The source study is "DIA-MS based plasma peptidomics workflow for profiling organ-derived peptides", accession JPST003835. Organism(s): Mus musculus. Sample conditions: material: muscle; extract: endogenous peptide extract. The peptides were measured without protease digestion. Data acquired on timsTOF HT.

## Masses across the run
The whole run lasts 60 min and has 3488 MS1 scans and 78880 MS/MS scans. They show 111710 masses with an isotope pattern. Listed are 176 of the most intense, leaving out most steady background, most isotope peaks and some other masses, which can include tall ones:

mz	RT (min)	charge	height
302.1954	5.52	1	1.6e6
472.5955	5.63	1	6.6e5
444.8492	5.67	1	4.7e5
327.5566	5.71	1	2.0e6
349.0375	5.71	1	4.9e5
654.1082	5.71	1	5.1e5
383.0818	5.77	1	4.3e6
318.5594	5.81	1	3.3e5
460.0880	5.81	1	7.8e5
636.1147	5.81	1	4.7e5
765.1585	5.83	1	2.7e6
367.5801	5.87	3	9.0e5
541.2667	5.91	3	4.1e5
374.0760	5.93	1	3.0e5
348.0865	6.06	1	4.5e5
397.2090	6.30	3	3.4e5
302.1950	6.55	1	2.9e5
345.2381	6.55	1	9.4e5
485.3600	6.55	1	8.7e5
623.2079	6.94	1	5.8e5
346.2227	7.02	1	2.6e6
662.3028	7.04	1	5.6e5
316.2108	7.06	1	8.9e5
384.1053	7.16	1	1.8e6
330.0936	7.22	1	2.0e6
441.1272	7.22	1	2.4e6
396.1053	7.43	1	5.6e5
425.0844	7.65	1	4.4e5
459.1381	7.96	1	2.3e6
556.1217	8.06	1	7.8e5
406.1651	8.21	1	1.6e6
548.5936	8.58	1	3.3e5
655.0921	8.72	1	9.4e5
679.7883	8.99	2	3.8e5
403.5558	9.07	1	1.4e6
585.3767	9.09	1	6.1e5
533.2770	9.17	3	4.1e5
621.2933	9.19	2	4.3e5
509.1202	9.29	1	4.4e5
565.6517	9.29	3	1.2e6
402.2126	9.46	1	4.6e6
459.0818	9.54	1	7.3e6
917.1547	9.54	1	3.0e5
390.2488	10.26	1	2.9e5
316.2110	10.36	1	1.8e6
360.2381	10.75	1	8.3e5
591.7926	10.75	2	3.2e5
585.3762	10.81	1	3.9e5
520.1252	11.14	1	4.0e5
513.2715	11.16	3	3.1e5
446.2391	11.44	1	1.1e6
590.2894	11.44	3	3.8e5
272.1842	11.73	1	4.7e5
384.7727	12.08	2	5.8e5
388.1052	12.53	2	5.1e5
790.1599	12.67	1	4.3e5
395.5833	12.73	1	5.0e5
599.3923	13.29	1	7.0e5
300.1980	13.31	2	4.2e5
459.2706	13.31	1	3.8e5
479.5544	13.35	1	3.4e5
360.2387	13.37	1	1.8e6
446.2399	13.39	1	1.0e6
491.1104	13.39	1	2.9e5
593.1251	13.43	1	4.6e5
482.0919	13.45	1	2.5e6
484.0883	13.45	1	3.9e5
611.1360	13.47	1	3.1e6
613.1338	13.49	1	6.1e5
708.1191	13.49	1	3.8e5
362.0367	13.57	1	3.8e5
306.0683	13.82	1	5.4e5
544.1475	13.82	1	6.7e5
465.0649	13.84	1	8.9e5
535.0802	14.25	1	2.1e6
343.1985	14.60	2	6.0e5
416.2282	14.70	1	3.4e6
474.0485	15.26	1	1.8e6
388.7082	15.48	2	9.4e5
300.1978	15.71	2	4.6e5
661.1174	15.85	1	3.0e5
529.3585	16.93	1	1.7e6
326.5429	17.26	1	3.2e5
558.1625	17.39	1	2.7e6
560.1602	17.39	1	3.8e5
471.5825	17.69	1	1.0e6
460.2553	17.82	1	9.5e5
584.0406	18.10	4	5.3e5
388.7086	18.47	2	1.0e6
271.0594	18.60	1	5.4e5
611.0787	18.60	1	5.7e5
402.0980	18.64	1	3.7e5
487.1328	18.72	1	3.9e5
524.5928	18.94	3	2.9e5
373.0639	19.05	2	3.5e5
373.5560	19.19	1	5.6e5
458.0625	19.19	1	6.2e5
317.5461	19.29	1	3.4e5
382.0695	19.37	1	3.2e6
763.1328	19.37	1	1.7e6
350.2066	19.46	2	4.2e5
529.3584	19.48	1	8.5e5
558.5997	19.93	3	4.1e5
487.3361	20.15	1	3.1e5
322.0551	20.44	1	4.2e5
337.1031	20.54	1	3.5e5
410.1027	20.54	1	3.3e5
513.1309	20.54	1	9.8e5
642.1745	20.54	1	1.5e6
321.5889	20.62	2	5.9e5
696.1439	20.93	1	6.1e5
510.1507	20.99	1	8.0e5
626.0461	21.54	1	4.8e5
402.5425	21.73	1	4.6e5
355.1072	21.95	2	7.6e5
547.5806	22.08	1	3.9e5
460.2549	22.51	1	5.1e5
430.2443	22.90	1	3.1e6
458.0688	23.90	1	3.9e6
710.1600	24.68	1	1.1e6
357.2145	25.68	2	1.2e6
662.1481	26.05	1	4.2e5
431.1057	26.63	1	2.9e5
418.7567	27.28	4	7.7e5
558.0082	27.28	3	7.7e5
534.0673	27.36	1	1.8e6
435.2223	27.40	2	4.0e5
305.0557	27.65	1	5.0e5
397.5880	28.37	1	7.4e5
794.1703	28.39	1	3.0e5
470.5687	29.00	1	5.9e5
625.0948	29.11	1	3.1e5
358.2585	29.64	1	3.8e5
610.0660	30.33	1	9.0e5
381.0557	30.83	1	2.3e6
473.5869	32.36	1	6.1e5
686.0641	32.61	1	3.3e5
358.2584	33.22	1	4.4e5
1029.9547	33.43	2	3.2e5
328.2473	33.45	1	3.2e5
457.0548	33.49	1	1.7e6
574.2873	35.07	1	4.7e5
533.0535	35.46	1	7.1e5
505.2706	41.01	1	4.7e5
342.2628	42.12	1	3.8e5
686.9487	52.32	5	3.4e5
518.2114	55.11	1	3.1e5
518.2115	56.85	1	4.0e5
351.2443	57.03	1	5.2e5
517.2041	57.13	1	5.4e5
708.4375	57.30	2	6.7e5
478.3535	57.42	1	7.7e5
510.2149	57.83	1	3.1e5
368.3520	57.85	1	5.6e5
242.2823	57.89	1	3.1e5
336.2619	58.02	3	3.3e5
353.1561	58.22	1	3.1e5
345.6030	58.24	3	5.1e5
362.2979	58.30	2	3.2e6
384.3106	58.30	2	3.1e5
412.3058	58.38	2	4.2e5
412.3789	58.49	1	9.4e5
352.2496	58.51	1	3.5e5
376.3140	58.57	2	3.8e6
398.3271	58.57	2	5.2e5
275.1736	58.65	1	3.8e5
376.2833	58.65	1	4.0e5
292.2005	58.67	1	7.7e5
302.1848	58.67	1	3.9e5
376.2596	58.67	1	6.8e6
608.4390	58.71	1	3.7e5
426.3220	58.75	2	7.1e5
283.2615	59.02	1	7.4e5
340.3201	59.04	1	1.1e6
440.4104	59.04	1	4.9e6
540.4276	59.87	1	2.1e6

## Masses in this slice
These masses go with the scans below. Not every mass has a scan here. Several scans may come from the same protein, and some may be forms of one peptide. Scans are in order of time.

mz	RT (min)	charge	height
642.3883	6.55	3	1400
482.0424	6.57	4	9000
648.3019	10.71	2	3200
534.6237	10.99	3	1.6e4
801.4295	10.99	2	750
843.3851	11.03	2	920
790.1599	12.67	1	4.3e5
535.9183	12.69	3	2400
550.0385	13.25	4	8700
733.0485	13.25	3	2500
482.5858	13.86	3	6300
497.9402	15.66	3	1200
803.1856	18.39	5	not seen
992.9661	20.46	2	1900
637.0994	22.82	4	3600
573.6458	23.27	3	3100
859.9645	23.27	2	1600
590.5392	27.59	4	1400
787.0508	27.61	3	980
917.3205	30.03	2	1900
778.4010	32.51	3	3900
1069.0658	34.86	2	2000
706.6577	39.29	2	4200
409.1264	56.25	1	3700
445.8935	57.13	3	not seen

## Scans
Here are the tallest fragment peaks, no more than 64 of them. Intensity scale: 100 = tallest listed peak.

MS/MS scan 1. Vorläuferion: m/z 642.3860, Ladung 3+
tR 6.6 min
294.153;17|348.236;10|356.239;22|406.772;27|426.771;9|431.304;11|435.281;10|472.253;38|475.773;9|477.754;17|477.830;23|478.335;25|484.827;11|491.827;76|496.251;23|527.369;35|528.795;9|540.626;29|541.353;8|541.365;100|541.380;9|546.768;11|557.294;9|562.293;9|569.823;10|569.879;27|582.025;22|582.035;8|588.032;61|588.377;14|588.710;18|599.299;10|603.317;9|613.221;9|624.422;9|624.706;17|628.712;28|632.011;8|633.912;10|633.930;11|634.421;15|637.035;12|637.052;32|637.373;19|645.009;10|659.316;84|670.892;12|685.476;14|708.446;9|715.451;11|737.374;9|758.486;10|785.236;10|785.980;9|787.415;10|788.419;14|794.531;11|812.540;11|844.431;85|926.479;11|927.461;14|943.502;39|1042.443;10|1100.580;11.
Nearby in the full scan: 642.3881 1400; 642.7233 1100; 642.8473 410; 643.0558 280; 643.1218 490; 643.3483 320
Fragment matches: 348.236: b6-H2O++ | 356.239: b3 | 406.772: b7++ | 426.771: b8-NH3++ | 435.281: b8++ | 472.253: y8++ | 491.827: b9++ | 496.251: y4 | 528.795: y9++ | 541.365: b10++ | 569.879: b11++ | 633.930: b12++ | 659.316: y5 | 670.892: y12++ | 715.451: b13++ | 785.980: b15-NH3++ | 787.415: y6 | 794.531: b7-H2O | 812.540: b7 | 844.431: y7 | 926.479: y8-NH3 | 943.502: y8
Possible sequences:
#1 AKRTKKVGIVGKYGTRY [high, 99%]
Source protein: Large ribosomal subunit protein eL43 (Rpl37a, P61514)

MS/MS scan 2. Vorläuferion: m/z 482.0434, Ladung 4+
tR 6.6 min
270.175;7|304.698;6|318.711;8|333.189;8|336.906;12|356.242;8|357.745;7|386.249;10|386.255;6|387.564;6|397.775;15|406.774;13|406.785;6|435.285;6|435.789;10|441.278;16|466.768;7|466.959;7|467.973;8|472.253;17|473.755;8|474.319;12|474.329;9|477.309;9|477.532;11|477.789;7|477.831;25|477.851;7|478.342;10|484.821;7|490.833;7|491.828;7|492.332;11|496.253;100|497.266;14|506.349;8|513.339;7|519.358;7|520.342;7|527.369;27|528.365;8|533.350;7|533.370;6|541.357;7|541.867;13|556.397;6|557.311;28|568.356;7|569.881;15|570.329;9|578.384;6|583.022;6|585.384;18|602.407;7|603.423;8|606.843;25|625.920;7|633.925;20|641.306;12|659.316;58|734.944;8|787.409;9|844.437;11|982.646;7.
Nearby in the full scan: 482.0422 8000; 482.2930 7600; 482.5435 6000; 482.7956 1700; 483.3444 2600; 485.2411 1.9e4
The same neutral mass as scan 1, in a different charge state and at about the same time. Shared peaks include scan 1's b10++, b11++, b12++, y4, y5, y6, y7 and y8++.
Fragment matches: 356.242: b3 | 386.255: int. KRT | 397.775: b7-H2O++ | 406.774: b7++ | 435.285: b8++ | 472.253: y8++ | 477.309: b13+++ | 477.532: precursor-H2O++++ | 477.789: precursor-NH3++++ | 491.828: b9++ | 496.253: y4 | 541.357: b10++ | 557.311: y10++ | 568.356: b5-NH3 | 569.881: b11++ | 585.384: b5 | 606.843: y11++ | 633.925: b12++ | 641.306: y5-H2O | 659.316: y5 | 734.944: y13++ | 787.409: y6 | 844.437: y7 | 982.646: b9
Possible sequences:
#1 AKRTKKVGIVGKYGTRY [high, 99%]
Source protein: Large ribosomal subunit protein eL43 (Rpl37a, P61514)

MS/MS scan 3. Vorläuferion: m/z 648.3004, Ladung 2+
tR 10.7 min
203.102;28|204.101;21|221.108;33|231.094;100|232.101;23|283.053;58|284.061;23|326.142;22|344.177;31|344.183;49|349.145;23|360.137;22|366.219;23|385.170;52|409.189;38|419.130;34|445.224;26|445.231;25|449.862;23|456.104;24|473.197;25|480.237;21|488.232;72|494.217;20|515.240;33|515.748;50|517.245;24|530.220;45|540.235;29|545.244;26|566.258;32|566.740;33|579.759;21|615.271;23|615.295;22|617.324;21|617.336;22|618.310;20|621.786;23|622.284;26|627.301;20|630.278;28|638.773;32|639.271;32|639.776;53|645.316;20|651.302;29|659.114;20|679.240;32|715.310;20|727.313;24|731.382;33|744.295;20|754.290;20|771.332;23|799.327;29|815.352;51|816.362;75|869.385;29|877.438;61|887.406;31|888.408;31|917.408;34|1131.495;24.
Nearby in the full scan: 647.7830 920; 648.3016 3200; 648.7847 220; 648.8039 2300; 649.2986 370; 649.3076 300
Fragment matches: 203.102: a2 | 231.094: b2 | 344.183: b3 | 409.189: y4 | 445.231: b4 | 480.237: y5 | 627.301: b6-H2O | 639.776: precursor-NH3++ | 645.316: b6 | 651.302: y7 | 816.362: b8 | 869.385: b9-H2O | 887.406: b9 | 888.408: b9 isotope
Possible sequences:
#1 TEITAEGNASTTT [high, 99%]
Source protein: Triadin (Trdn, E9Q9K5)

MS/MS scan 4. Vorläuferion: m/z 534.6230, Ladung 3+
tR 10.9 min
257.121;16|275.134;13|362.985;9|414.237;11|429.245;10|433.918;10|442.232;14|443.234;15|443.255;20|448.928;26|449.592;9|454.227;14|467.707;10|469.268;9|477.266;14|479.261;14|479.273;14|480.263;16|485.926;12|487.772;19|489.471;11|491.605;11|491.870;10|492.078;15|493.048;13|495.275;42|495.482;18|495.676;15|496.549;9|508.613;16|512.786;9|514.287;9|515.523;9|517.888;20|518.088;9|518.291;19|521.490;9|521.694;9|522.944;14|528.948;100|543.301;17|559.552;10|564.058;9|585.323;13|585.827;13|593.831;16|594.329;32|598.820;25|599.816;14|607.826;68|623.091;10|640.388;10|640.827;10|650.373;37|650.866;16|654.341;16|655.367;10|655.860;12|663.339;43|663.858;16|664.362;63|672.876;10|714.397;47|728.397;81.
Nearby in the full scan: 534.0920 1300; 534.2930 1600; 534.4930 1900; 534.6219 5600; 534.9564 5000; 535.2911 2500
Fragment matches: 275.134: y2 | 443.234: b5 | 479.261: b9++ | 528.948: precursor-NH3+++ | 543.301: b10++ | 598.820: b11-H2O++ | 607.826: b11++ | 655.367: b12-H2O++ | 655.860: b12-NH3++ | 664.362: b12++ | 728.397: b13++
Possible sequences:
#1 RAGSALNRMKELQQ [fairly high, 90%]
Source protein: Aconitate hydratase, mitochondrial (Aco2, Q99KI0)

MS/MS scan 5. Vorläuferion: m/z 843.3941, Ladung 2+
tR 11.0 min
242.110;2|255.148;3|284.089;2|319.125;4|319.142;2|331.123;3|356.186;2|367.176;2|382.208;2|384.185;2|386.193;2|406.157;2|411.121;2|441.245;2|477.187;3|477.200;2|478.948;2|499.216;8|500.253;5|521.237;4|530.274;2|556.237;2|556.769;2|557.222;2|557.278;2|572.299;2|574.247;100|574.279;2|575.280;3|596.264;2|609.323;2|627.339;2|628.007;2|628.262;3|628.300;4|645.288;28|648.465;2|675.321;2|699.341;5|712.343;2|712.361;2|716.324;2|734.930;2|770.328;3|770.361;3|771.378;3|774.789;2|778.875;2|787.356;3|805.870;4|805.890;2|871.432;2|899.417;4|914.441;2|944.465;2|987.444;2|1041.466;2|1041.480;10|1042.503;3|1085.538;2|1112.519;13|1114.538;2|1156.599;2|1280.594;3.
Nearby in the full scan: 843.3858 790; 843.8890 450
Fragment matches: 477.200: int. ESM[+15.9949]L | 521.237: y9++ | 556.237: b5-H2O | 556.769: y10++ | 574.247: b5 | 645.288: b6 | 716.324: b7 | 770.361: y6 | 787.356: b8 | 899.417: y7 | 1041.480: y9 | 1112.519: y10
Possible sequences:
#1 AEEIMAAAEKESM[+15.9949]LF [fairly high, 90%]
Source protein: DNA polymerase zeta catalytic subunit (Rev3l, Q61493)

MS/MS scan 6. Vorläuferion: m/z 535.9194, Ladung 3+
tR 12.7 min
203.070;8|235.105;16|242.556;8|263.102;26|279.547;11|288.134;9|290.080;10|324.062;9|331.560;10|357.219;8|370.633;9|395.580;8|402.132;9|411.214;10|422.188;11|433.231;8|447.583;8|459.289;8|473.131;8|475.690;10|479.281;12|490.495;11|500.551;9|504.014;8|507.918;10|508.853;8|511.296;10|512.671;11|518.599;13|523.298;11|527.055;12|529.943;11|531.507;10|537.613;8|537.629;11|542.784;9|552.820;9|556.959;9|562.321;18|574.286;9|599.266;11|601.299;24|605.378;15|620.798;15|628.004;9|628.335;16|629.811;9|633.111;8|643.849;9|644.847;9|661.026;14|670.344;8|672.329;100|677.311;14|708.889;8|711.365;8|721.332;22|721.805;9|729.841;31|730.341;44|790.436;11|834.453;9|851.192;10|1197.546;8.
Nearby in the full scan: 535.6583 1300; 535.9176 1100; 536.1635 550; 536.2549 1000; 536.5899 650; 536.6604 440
Fragment matches: 235.105: a2 | 263.102: b2 | 542.784: y9++ | 605.378: y5 | 672.329: y12++ | 721.805: b13-NH3++ | 729.841: y13++ | 730.341: y13++ isotope | 790.436: y7-NH3
Possible sequences:
#1 FDSGDYNMAKAKMK [fairly high, 90%]
Source protein: Alpha-endosulfine (Ensa, P60840) (or a close relative)

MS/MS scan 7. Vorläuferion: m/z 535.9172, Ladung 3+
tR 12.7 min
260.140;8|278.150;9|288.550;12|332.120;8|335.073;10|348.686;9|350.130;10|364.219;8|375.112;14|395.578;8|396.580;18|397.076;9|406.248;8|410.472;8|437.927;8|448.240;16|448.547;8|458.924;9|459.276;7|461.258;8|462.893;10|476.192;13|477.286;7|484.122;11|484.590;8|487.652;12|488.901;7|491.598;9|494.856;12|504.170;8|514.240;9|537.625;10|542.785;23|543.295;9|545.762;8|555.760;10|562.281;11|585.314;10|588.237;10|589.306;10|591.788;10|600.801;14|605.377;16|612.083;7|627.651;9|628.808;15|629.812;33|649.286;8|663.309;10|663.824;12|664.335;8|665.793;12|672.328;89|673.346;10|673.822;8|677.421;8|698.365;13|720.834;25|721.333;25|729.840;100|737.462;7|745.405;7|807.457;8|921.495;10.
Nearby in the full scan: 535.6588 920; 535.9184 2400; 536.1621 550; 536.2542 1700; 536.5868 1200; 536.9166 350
The same precursor as scan 6 and at about the same time. Recurring here: that scan's y5, y9++, y12++ and y13++.
Fragment matches: 260.140: y2-H2O | 278.150: y2 | 332.120: b3-H2O | 350.130: b3 | 375.112: int. DSGD | 406.248: y3 | 459.276: y4-H2O | 461.258: y8++ | 477.286: y4 | 504.170: b5-H2O | 542.785: y9++ | 591.788: y10-NH3++ | 605.377: y5 | 628.808: y11++ | 663.309: y12-H2O++ | 663.824: y12-NH3++ | 672.328: y12++ | 720.834: y13-H2O++ | 721.333: y13-NH3++ | 729.840: y13++ | 807.457: y7 | 921.495: y8
Possible sequences:
#1 FDSGDYNMAKAKMK [high, 99%]
Source protein: Alpha-endosulfine (Ensa, P60840) (or a close relative)

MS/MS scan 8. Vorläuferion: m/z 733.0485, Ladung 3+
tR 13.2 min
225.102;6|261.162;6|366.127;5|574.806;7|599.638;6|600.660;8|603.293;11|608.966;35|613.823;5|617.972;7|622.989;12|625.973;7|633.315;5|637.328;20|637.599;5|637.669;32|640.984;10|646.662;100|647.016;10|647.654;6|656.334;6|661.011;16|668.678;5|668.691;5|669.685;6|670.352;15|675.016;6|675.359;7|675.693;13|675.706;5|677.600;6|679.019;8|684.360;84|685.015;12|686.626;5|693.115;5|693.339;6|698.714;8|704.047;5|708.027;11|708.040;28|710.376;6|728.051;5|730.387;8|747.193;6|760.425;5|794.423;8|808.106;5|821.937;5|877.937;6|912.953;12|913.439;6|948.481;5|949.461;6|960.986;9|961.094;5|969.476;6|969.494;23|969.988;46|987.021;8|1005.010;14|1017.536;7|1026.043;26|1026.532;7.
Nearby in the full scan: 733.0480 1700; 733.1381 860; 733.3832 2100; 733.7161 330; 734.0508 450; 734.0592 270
Fragment matches: 225.102: b2 | 637.328: b11-H2O++ | 710.376: b12++ | 912.953: b16++ | 960.986: b17-NH3++ | 969.494: b17++ | 969.988: b17++ isotope | 987.021: y18++ | 1017.536: b18-NH3++ | 1026.043: b18++
Possible sequences:
#1 SHQKRAPSFHDKYGNAILAG [fairly high, 90%]
Source protein: Cytochrome c oxidase subunit 7B, mitochondrial (Cox7b, P56393)

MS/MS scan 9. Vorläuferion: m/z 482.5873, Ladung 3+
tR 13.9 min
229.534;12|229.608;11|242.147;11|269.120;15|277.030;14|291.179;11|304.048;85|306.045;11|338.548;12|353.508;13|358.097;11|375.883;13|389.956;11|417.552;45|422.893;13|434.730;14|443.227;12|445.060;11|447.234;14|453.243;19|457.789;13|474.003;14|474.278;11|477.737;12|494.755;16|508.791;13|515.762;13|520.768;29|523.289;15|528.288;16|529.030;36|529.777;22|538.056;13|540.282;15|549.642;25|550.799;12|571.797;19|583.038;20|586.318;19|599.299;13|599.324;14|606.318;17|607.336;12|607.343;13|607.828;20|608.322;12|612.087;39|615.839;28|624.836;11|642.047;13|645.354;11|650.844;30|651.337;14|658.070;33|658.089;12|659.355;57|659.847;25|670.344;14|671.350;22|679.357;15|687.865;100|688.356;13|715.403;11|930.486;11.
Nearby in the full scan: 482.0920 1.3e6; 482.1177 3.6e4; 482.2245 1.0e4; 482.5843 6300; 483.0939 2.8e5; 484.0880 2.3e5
Fragment matches: 520.768: b10-H2O++ | 529.777: b10++ | 586.318: b11++ | 615.839: y10++ | 645.354: y5 | 650.844: y11-NH3++ | 659.355: y11++ | 679.357: y12-NH3++ | 687.865: y12++
Possible sequences:
#1 AGSALNRMKELQQ [high, 99%]
Source protein: Aconitate hydratase, mitochondrial (Aco2, Q99KI0)

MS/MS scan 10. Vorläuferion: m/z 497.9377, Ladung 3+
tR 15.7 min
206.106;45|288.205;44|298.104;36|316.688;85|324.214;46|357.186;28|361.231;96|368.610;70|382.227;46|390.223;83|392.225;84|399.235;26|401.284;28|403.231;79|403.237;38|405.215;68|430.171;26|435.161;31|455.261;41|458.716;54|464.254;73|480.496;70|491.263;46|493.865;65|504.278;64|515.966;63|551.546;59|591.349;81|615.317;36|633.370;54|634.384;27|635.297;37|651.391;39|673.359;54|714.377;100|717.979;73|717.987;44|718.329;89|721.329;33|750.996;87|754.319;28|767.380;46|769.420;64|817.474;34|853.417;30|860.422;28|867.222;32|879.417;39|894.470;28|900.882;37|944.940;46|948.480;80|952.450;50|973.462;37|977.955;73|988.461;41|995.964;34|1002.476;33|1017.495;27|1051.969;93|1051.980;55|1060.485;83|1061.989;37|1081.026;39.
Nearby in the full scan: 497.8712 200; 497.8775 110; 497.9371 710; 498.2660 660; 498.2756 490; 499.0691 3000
Fragment matches: 288.205: y2 | 316.688: y5++ | 357.186: b6++ | 390.223: y6++ | 399.235: b3 | 403.231: y3 | 504.278: y4 | 860.422: b7 | 894.470: y7
Possible sequences:
#1 REIAQDFKTDLR [fairly high, 90%]
Source protein: Histone H3.3 (H3-3a, P84244) (or a close relative)

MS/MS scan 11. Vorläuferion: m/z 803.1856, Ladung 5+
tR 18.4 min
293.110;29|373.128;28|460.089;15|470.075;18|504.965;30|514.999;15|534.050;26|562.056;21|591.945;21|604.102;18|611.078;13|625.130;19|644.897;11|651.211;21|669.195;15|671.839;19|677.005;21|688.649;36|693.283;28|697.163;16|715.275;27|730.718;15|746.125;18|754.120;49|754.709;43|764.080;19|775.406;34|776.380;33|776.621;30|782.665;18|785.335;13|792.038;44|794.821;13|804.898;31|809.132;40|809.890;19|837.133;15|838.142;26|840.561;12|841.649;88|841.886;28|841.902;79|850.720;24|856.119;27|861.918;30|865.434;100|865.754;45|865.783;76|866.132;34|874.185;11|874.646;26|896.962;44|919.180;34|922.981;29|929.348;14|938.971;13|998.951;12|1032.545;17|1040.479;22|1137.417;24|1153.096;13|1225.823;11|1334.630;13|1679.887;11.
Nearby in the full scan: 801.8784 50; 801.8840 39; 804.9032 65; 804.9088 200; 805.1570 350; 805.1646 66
Fragment matches: none made
Possible sequences: unidentified

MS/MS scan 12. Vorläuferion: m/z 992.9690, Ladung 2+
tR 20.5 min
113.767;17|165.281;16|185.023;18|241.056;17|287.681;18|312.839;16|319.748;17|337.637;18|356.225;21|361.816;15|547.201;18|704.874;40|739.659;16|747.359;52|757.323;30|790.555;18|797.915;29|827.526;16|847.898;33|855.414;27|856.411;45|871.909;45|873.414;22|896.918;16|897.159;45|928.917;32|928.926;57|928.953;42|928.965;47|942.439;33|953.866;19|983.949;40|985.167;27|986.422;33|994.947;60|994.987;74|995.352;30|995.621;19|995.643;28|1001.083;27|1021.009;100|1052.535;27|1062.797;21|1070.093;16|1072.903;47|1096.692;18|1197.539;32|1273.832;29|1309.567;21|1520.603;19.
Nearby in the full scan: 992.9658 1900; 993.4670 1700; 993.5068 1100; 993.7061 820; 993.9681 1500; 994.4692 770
Fragment matches: none made
Possible sequences: none found

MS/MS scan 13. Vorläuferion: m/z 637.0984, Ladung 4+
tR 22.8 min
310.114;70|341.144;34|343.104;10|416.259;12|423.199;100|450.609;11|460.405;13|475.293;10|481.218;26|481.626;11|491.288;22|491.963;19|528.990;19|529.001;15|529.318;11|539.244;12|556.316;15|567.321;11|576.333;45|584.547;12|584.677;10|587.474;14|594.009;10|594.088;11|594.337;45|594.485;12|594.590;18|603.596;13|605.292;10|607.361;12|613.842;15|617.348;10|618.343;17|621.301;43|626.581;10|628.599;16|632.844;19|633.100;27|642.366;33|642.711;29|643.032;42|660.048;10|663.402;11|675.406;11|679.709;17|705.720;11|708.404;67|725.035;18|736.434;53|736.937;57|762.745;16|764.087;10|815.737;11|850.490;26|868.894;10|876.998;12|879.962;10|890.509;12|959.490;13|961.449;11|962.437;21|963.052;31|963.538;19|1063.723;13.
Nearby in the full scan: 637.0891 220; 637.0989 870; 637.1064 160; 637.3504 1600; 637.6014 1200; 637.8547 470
Fragment matches: 310.114: b3 | 341.144: int. PQD | 416.259: y12+++ | 423.199: b4 | 475.293: y5 | 481.218: b9++ | 491.288: y14+++ | 528.990: y15+++ | 539.244: int. PTPQD | 567.321: y16+++ | 576.333: y6 | 594.088: y22++++ | 621.301: b6 | 632.844: precursor-NH3++++ | 633.100: precursor-NH3++++ isotope | 642.366: y18+++ | 675.406: y7 | 708.404: y20+++ | 736.434: y14++ | 736.937: y14++ isotope | 762.745: b21+++ | 850.490: y16++ | 961.449: b9 | 963.052: y18++
Possible sequences:
#1 GDHIPTPQDLPQRKSSLVTSKLAG [fairly high, 90%]
Source protein: Alpha-endosulfine (Ensa, P60840)

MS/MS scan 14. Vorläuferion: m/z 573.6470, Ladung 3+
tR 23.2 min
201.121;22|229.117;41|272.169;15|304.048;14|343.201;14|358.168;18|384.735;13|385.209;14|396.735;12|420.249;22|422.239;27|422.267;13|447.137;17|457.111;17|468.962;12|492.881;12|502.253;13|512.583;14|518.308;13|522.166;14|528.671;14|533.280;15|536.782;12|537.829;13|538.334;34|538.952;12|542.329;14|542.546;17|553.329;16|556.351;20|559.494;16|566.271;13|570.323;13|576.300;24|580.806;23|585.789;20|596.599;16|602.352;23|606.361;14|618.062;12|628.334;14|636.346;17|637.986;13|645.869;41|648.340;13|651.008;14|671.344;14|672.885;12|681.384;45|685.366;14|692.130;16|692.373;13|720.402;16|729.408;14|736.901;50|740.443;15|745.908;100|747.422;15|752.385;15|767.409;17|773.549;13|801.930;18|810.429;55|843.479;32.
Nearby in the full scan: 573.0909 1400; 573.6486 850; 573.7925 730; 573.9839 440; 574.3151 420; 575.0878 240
Fragment matches: 201.121: a2 | 229.117: b2 | 358.168: b3 | 420.249: y4 | 537.829: y10++ | 602.352: y11++ | 645.869: y12++ | 672.885: y13-NH3++ | 681.384: y13++ | 729.408: y7-NH3 | 736.901: y14-H2O++ | 745.908: y14++ | 801.930: y15-NH3++ | 810.429: y15++
Possible sequences:
#1 VEEASELSKLNVSKSV [fairly high, 90%]
Source protein: Adenylate cyclase type 9 (Adcy9, P51830)

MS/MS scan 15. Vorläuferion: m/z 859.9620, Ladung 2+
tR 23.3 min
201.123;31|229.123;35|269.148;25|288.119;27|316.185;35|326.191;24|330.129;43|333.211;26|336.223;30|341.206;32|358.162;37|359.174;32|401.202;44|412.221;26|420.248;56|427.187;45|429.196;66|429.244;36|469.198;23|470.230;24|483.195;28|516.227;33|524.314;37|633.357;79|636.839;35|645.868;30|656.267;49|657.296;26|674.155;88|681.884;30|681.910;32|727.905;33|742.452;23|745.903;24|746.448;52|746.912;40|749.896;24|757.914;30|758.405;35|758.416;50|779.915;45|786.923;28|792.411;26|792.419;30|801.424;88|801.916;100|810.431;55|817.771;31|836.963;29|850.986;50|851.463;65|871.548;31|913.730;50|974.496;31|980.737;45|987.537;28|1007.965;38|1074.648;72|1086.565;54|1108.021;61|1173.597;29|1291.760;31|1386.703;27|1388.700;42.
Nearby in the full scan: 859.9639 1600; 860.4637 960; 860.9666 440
Same neutral mass as scan 14, in a different charge state and at about the same time. Recurring here: that scan's b3, y4, y12++, y14++ and y15++.
Fragment matches: 201.123: a2 | 288.119: int. EAS | 316.185: y3-NH3 | 330.129: int. EEA | 333.211: y3 | 358.162: b3 | 401.202: a4 | 420.248: y4 | 429.196: b4 | 429.244: int. NVSK | 516.227: b5 | 633.357: y6 | 645.868: y12++ | 745.903: y14++ | 746.448: y7 | 757.914: b14++ | 758.416: b14++ isotope | 792.419: b15-H2O++ | 801.424: b15++ | 801.916: y15-NH3++ | 810.431: y15++ | 851.463: precursor-NH3++ | 1074.648: y10 | 1086.565: b10 | 1386.703: b13
Possible sequences:
#1 VEEASELSKLNVSKSV [high, 99%]
Source protein: Adenylate cyclase type 9 (Adcy9, P51830)

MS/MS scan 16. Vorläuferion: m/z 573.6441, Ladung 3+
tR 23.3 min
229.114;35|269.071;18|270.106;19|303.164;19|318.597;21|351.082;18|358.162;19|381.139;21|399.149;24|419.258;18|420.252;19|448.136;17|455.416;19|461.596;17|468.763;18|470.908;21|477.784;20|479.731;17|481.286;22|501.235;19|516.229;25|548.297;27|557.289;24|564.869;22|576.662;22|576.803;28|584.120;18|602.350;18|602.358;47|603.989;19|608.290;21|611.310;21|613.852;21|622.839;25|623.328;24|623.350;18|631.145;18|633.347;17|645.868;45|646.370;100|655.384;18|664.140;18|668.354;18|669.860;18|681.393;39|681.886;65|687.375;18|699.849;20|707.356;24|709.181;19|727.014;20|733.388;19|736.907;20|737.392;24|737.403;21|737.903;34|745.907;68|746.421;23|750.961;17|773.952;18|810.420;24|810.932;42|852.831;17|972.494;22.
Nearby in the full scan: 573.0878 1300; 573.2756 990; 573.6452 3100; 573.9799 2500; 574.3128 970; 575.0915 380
The same neutral mass as scan 15, at another charge and at about the same time. Shared peaks include scan 15's b3, b5, y4, y6, y12++, y14++ and y15++.
Fragment matches: 229.114: b2 | 303.164: int. SKS | 358.162: b3 | 420.252: y4 | 481.286: y9++ | 516.229: b5 | 602.350: y11++ | 633.347: y6 | 645.868: y12++ | 681.393: y13++ | 736.907: y14-H2O++ | 737.392: y14-NH3++ | 737.403: y14-H2O++ isotope | 737.903: y14-H2O++ 2nd isotope | 745.907: y14++ | 810.420: y15++
Possible sequences:
#1 VEEASELSKLNVSKSV [high, 99%]
Source protein: Adenylate cyclase type 9 (Adcy9, P51830)

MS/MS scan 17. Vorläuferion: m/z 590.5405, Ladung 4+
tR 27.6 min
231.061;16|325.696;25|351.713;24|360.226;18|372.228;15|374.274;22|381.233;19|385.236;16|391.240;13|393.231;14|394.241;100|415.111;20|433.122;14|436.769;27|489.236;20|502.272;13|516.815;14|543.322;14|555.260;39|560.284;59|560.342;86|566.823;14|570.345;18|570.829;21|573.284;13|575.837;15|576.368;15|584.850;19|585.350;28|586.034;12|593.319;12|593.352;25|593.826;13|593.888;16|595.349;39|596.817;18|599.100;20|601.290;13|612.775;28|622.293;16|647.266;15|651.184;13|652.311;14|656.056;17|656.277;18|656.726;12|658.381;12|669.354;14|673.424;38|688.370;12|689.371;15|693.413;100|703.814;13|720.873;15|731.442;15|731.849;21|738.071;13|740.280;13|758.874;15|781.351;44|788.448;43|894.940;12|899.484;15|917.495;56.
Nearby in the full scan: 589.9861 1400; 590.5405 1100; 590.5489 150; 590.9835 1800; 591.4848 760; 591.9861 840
Fragment matches: 374.274: y3 | 433.122: int. DDDS | 543.322: y5-NH3 | 555.260: b4-NH3 | 560.342: y5 | 586.034: precursor-H2O++++ | 652.311: b5-NH3 | 656.277: b11-H2O++ | 673.424: y6 | 731.849: y13++ | 781.351: b6-NH3 | 788.448: y7 | 899.484: y8-H2O | 917.495: y8
Possible sequences:
#1 QEKWPEVDDDSIEDLGEVKK [fairly high, 90%]
Source protein: Density-regulated protein (Denr, Q9CQJ6)

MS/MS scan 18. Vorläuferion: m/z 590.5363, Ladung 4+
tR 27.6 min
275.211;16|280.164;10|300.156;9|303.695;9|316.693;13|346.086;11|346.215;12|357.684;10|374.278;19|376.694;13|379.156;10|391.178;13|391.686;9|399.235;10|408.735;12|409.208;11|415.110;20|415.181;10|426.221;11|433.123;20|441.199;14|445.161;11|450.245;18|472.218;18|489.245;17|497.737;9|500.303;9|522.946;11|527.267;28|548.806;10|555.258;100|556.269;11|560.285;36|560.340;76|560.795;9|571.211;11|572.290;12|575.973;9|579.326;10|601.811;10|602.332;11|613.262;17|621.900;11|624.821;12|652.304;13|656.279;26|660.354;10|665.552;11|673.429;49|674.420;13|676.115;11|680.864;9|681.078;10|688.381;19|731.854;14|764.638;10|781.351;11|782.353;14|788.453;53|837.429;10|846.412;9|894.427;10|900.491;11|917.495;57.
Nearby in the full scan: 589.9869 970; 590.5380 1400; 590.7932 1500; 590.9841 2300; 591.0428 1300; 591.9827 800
The same precursor as scan 17 and at about the same time. The peaks in common include that scan's y3, y5, y6, y7, y8 and y13++.
Fragment matches: 275.211: y2 | 300.156: int. LGE | 374.278: y3 | 391.178: b6-NH3++ | 415.181: int. EDLG | 433.123: int. DDDS | 441.199: int. PEVD | 445.161: int. VDDD | 450.245: y8-H2O++ | 497.737: b8-H2O++ | 555.258: b4-NH3 | 560.340: y5 | 572.290: b4 | 613.262: b10-NH3++ | 652.304: b5-NH3 | 656.279: b11-H2O++ | 673.429: y6 | 731.854: y13++ | 781.351: b6-NH3 | 788.453: y7 | 894.427: y16++ | 917.495: y8
Possible sequences:
#1 QEKWPEVDDDSIEDLGEVKK [fairly high, 90%]
Source protein: Density-regulated protein (Denr, Q9CQJ6)

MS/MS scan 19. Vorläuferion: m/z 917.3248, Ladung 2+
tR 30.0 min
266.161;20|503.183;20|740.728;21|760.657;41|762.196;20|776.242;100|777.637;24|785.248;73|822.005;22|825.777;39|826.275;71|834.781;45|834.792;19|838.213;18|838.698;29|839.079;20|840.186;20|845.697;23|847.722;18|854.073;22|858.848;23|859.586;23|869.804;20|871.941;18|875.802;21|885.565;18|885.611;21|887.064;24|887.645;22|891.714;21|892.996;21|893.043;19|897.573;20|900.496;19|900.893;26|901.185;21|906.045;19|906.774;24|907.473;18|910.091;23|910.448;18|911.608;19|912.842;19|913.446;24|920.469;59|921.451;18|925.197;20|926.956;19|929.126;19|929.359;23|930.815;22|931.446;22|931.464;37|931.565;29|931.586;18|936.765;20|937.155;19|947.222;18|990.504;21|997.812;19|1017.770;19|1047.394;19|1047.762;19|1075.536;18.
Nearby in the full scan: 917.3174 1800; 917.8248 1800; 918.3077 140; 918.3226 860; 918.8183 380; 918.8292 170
Fragment matches: none made
Possible sequences: none found

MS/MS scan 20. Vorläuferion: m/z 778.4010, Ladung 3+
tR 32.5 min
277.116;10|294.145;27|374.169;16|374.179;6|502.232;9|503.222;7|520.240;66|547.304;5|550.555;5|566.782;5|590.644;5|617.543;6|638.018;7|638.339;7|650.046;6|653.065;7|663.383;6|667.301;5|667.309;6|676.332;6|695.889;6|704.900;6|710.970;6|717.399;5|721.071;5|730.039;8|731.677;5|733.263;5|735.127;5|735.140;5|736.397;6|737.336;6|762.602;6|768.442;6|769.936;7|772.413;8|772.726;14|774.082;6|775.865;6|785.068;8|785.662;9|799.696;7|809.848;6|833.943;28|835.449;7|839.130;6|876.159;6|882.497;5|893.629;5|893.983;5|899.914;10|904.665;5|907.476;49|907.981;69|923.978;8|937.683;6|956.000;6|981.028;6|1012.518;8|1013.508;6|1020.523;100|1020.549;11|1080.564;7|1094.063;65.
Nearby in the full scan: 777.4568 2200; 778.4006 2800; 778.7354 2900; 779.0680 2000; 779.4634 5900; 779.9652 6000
Fragment matches: 277.116: y2-NH3 | 294.145: y2 | 374.169: int. EFP | 502.232: y4-H2O | 520.240: y4 | 663.383: b6 | 667.309: y5 | 695.889: b13++ | 772.726: precursor-NH3+++ | 833.943: b15++ | 907.476: b16++ | 907.981: b16++ isotope | 956.000: b17++ | 1020.523: b18++ | 1094.063: b19++
Possible sequences:
#1 SGVYKKLTGKDVNFEFPEFQ [fairly high, 90%]
Source protein: Small ribosomal subunit protein eS7 (Rps7, P62082)

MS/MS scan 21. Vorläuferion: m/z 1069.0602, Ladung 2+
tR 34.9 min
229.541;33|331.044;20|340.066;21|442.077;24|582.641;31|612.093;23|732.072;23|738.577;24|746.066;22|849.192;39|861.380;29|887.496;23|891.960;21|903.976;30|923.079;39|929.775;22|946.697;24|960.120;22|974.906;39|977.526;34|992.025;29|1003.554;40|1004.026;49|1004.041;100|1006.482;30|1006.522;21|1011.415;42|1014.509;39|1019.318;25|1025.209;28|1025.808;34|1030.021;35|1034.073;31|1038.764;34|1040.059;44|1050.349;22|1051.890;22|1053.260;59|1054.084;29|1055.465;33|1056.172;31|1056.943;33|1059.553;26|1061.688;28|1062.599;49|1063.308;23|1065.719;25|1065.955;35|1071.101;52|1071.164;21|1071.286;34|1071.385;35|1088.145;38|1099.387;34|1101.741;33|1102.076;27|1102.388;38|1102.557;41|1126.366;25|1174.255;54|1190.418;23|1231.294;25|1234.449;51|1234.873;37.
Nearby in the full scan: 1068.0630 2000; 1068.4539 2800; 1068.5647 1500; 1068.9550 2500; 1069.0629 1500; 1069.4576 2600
Fragment matches: none made
Possible sequences: none found

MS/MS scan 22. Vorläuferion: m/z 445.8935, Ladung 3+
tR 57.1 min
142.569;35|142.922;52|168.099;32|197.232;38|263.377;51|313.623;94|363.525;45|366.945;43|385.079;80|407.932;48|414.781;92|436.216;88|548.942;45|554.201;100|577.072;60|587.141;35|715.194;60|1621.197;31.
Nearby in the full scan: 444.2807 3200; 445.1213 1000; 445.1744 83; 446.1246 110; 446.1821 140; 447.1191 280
Fragment matches: none made
Possible sequences:
#1 QDALRFAMDVIG [very low, 30%]
#2 another sequence or form [medium, 70%]

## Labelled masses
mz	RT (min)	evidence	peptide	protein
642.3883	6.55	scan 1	AKRTKKVGIVGKYGTRY	Rpl37a
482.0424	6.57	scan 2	AKRTKKVGIVGKYGTRY	Rpl37a
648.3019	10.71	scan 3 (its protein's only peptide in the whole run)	TEITAEGNASTTT	Trdn (rests on one peptide)
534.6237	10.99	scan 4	RAGSALNRMKELQQ	Aco2
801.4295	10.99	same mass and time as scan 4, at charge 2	RAGSALNRMKELQQ	Aco2
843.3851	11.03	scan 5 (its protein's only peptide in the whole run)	AEEIMAAAEKESM[+15.9949]LF	Rev3l (rests on one peptide)
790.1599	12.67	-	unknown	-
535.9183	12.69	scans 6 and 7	FDSGDYNMAKAKMK	Ensa (or a close relative)
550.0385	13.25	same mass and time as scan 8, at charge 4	SHQKRAPSFHDKYGNAILAG	Cox7b
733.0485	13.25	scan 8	SHQKRAPSFHDKYGNAILAG	Cox7b
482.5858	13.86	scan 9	AGSALNRMKELQQ	Aco2
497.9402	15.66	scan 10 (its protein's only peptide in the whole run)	REIAQDFKTDLR	H3-3a (or a close relative) (rests on one peptide)
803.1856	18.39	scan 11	unknown	-
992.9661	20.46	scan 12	unknown	-
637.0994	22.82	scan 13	GDHIPTPQDLPQRKSSLVTSKLAG	Ensa
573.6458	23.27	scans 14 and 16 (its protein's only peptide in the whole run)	VEEASELSKLNVSKSV	Adcy9 (rests on one peptide)
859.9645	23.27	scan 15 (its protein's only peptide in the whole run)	VEEASELSKLNVSKSV	Adcy9 (rests on one peptide)
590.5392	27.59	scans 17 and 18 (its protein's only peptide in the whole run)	QEKWPEVDDDSIEDLGEVKK	Denr (rests on one peptide)
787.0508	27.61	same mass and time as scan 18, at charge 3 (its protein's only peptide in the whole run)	QEKWPEVDDDSIEDLGEVKK	Denr (rests on one peptide)
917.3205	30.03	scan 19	unknown	-
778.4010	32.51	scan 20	SGVYKKLTGKDVNFEFPEFQ	Rps7
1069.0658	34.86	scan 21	unknown	-
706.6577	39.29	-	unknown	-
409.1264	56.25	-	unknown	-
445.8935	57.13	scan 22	QDALRFAMDVIG (only a guess)	-

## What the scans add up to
- Scans 4 and 9: 2 peptides of Aconitate hydratase, mitochondrial (Aco2, Q99KI0). These scans cover residues 767-780 of its 780 residues.
- Scans 6, 7 and 13: 2 peptides of Alpha-endosulfine (Ensa, P60840). These scans cover residues 65-78 and 94-117 of its 121 residues. 1 of the peptides could also come from a close relative.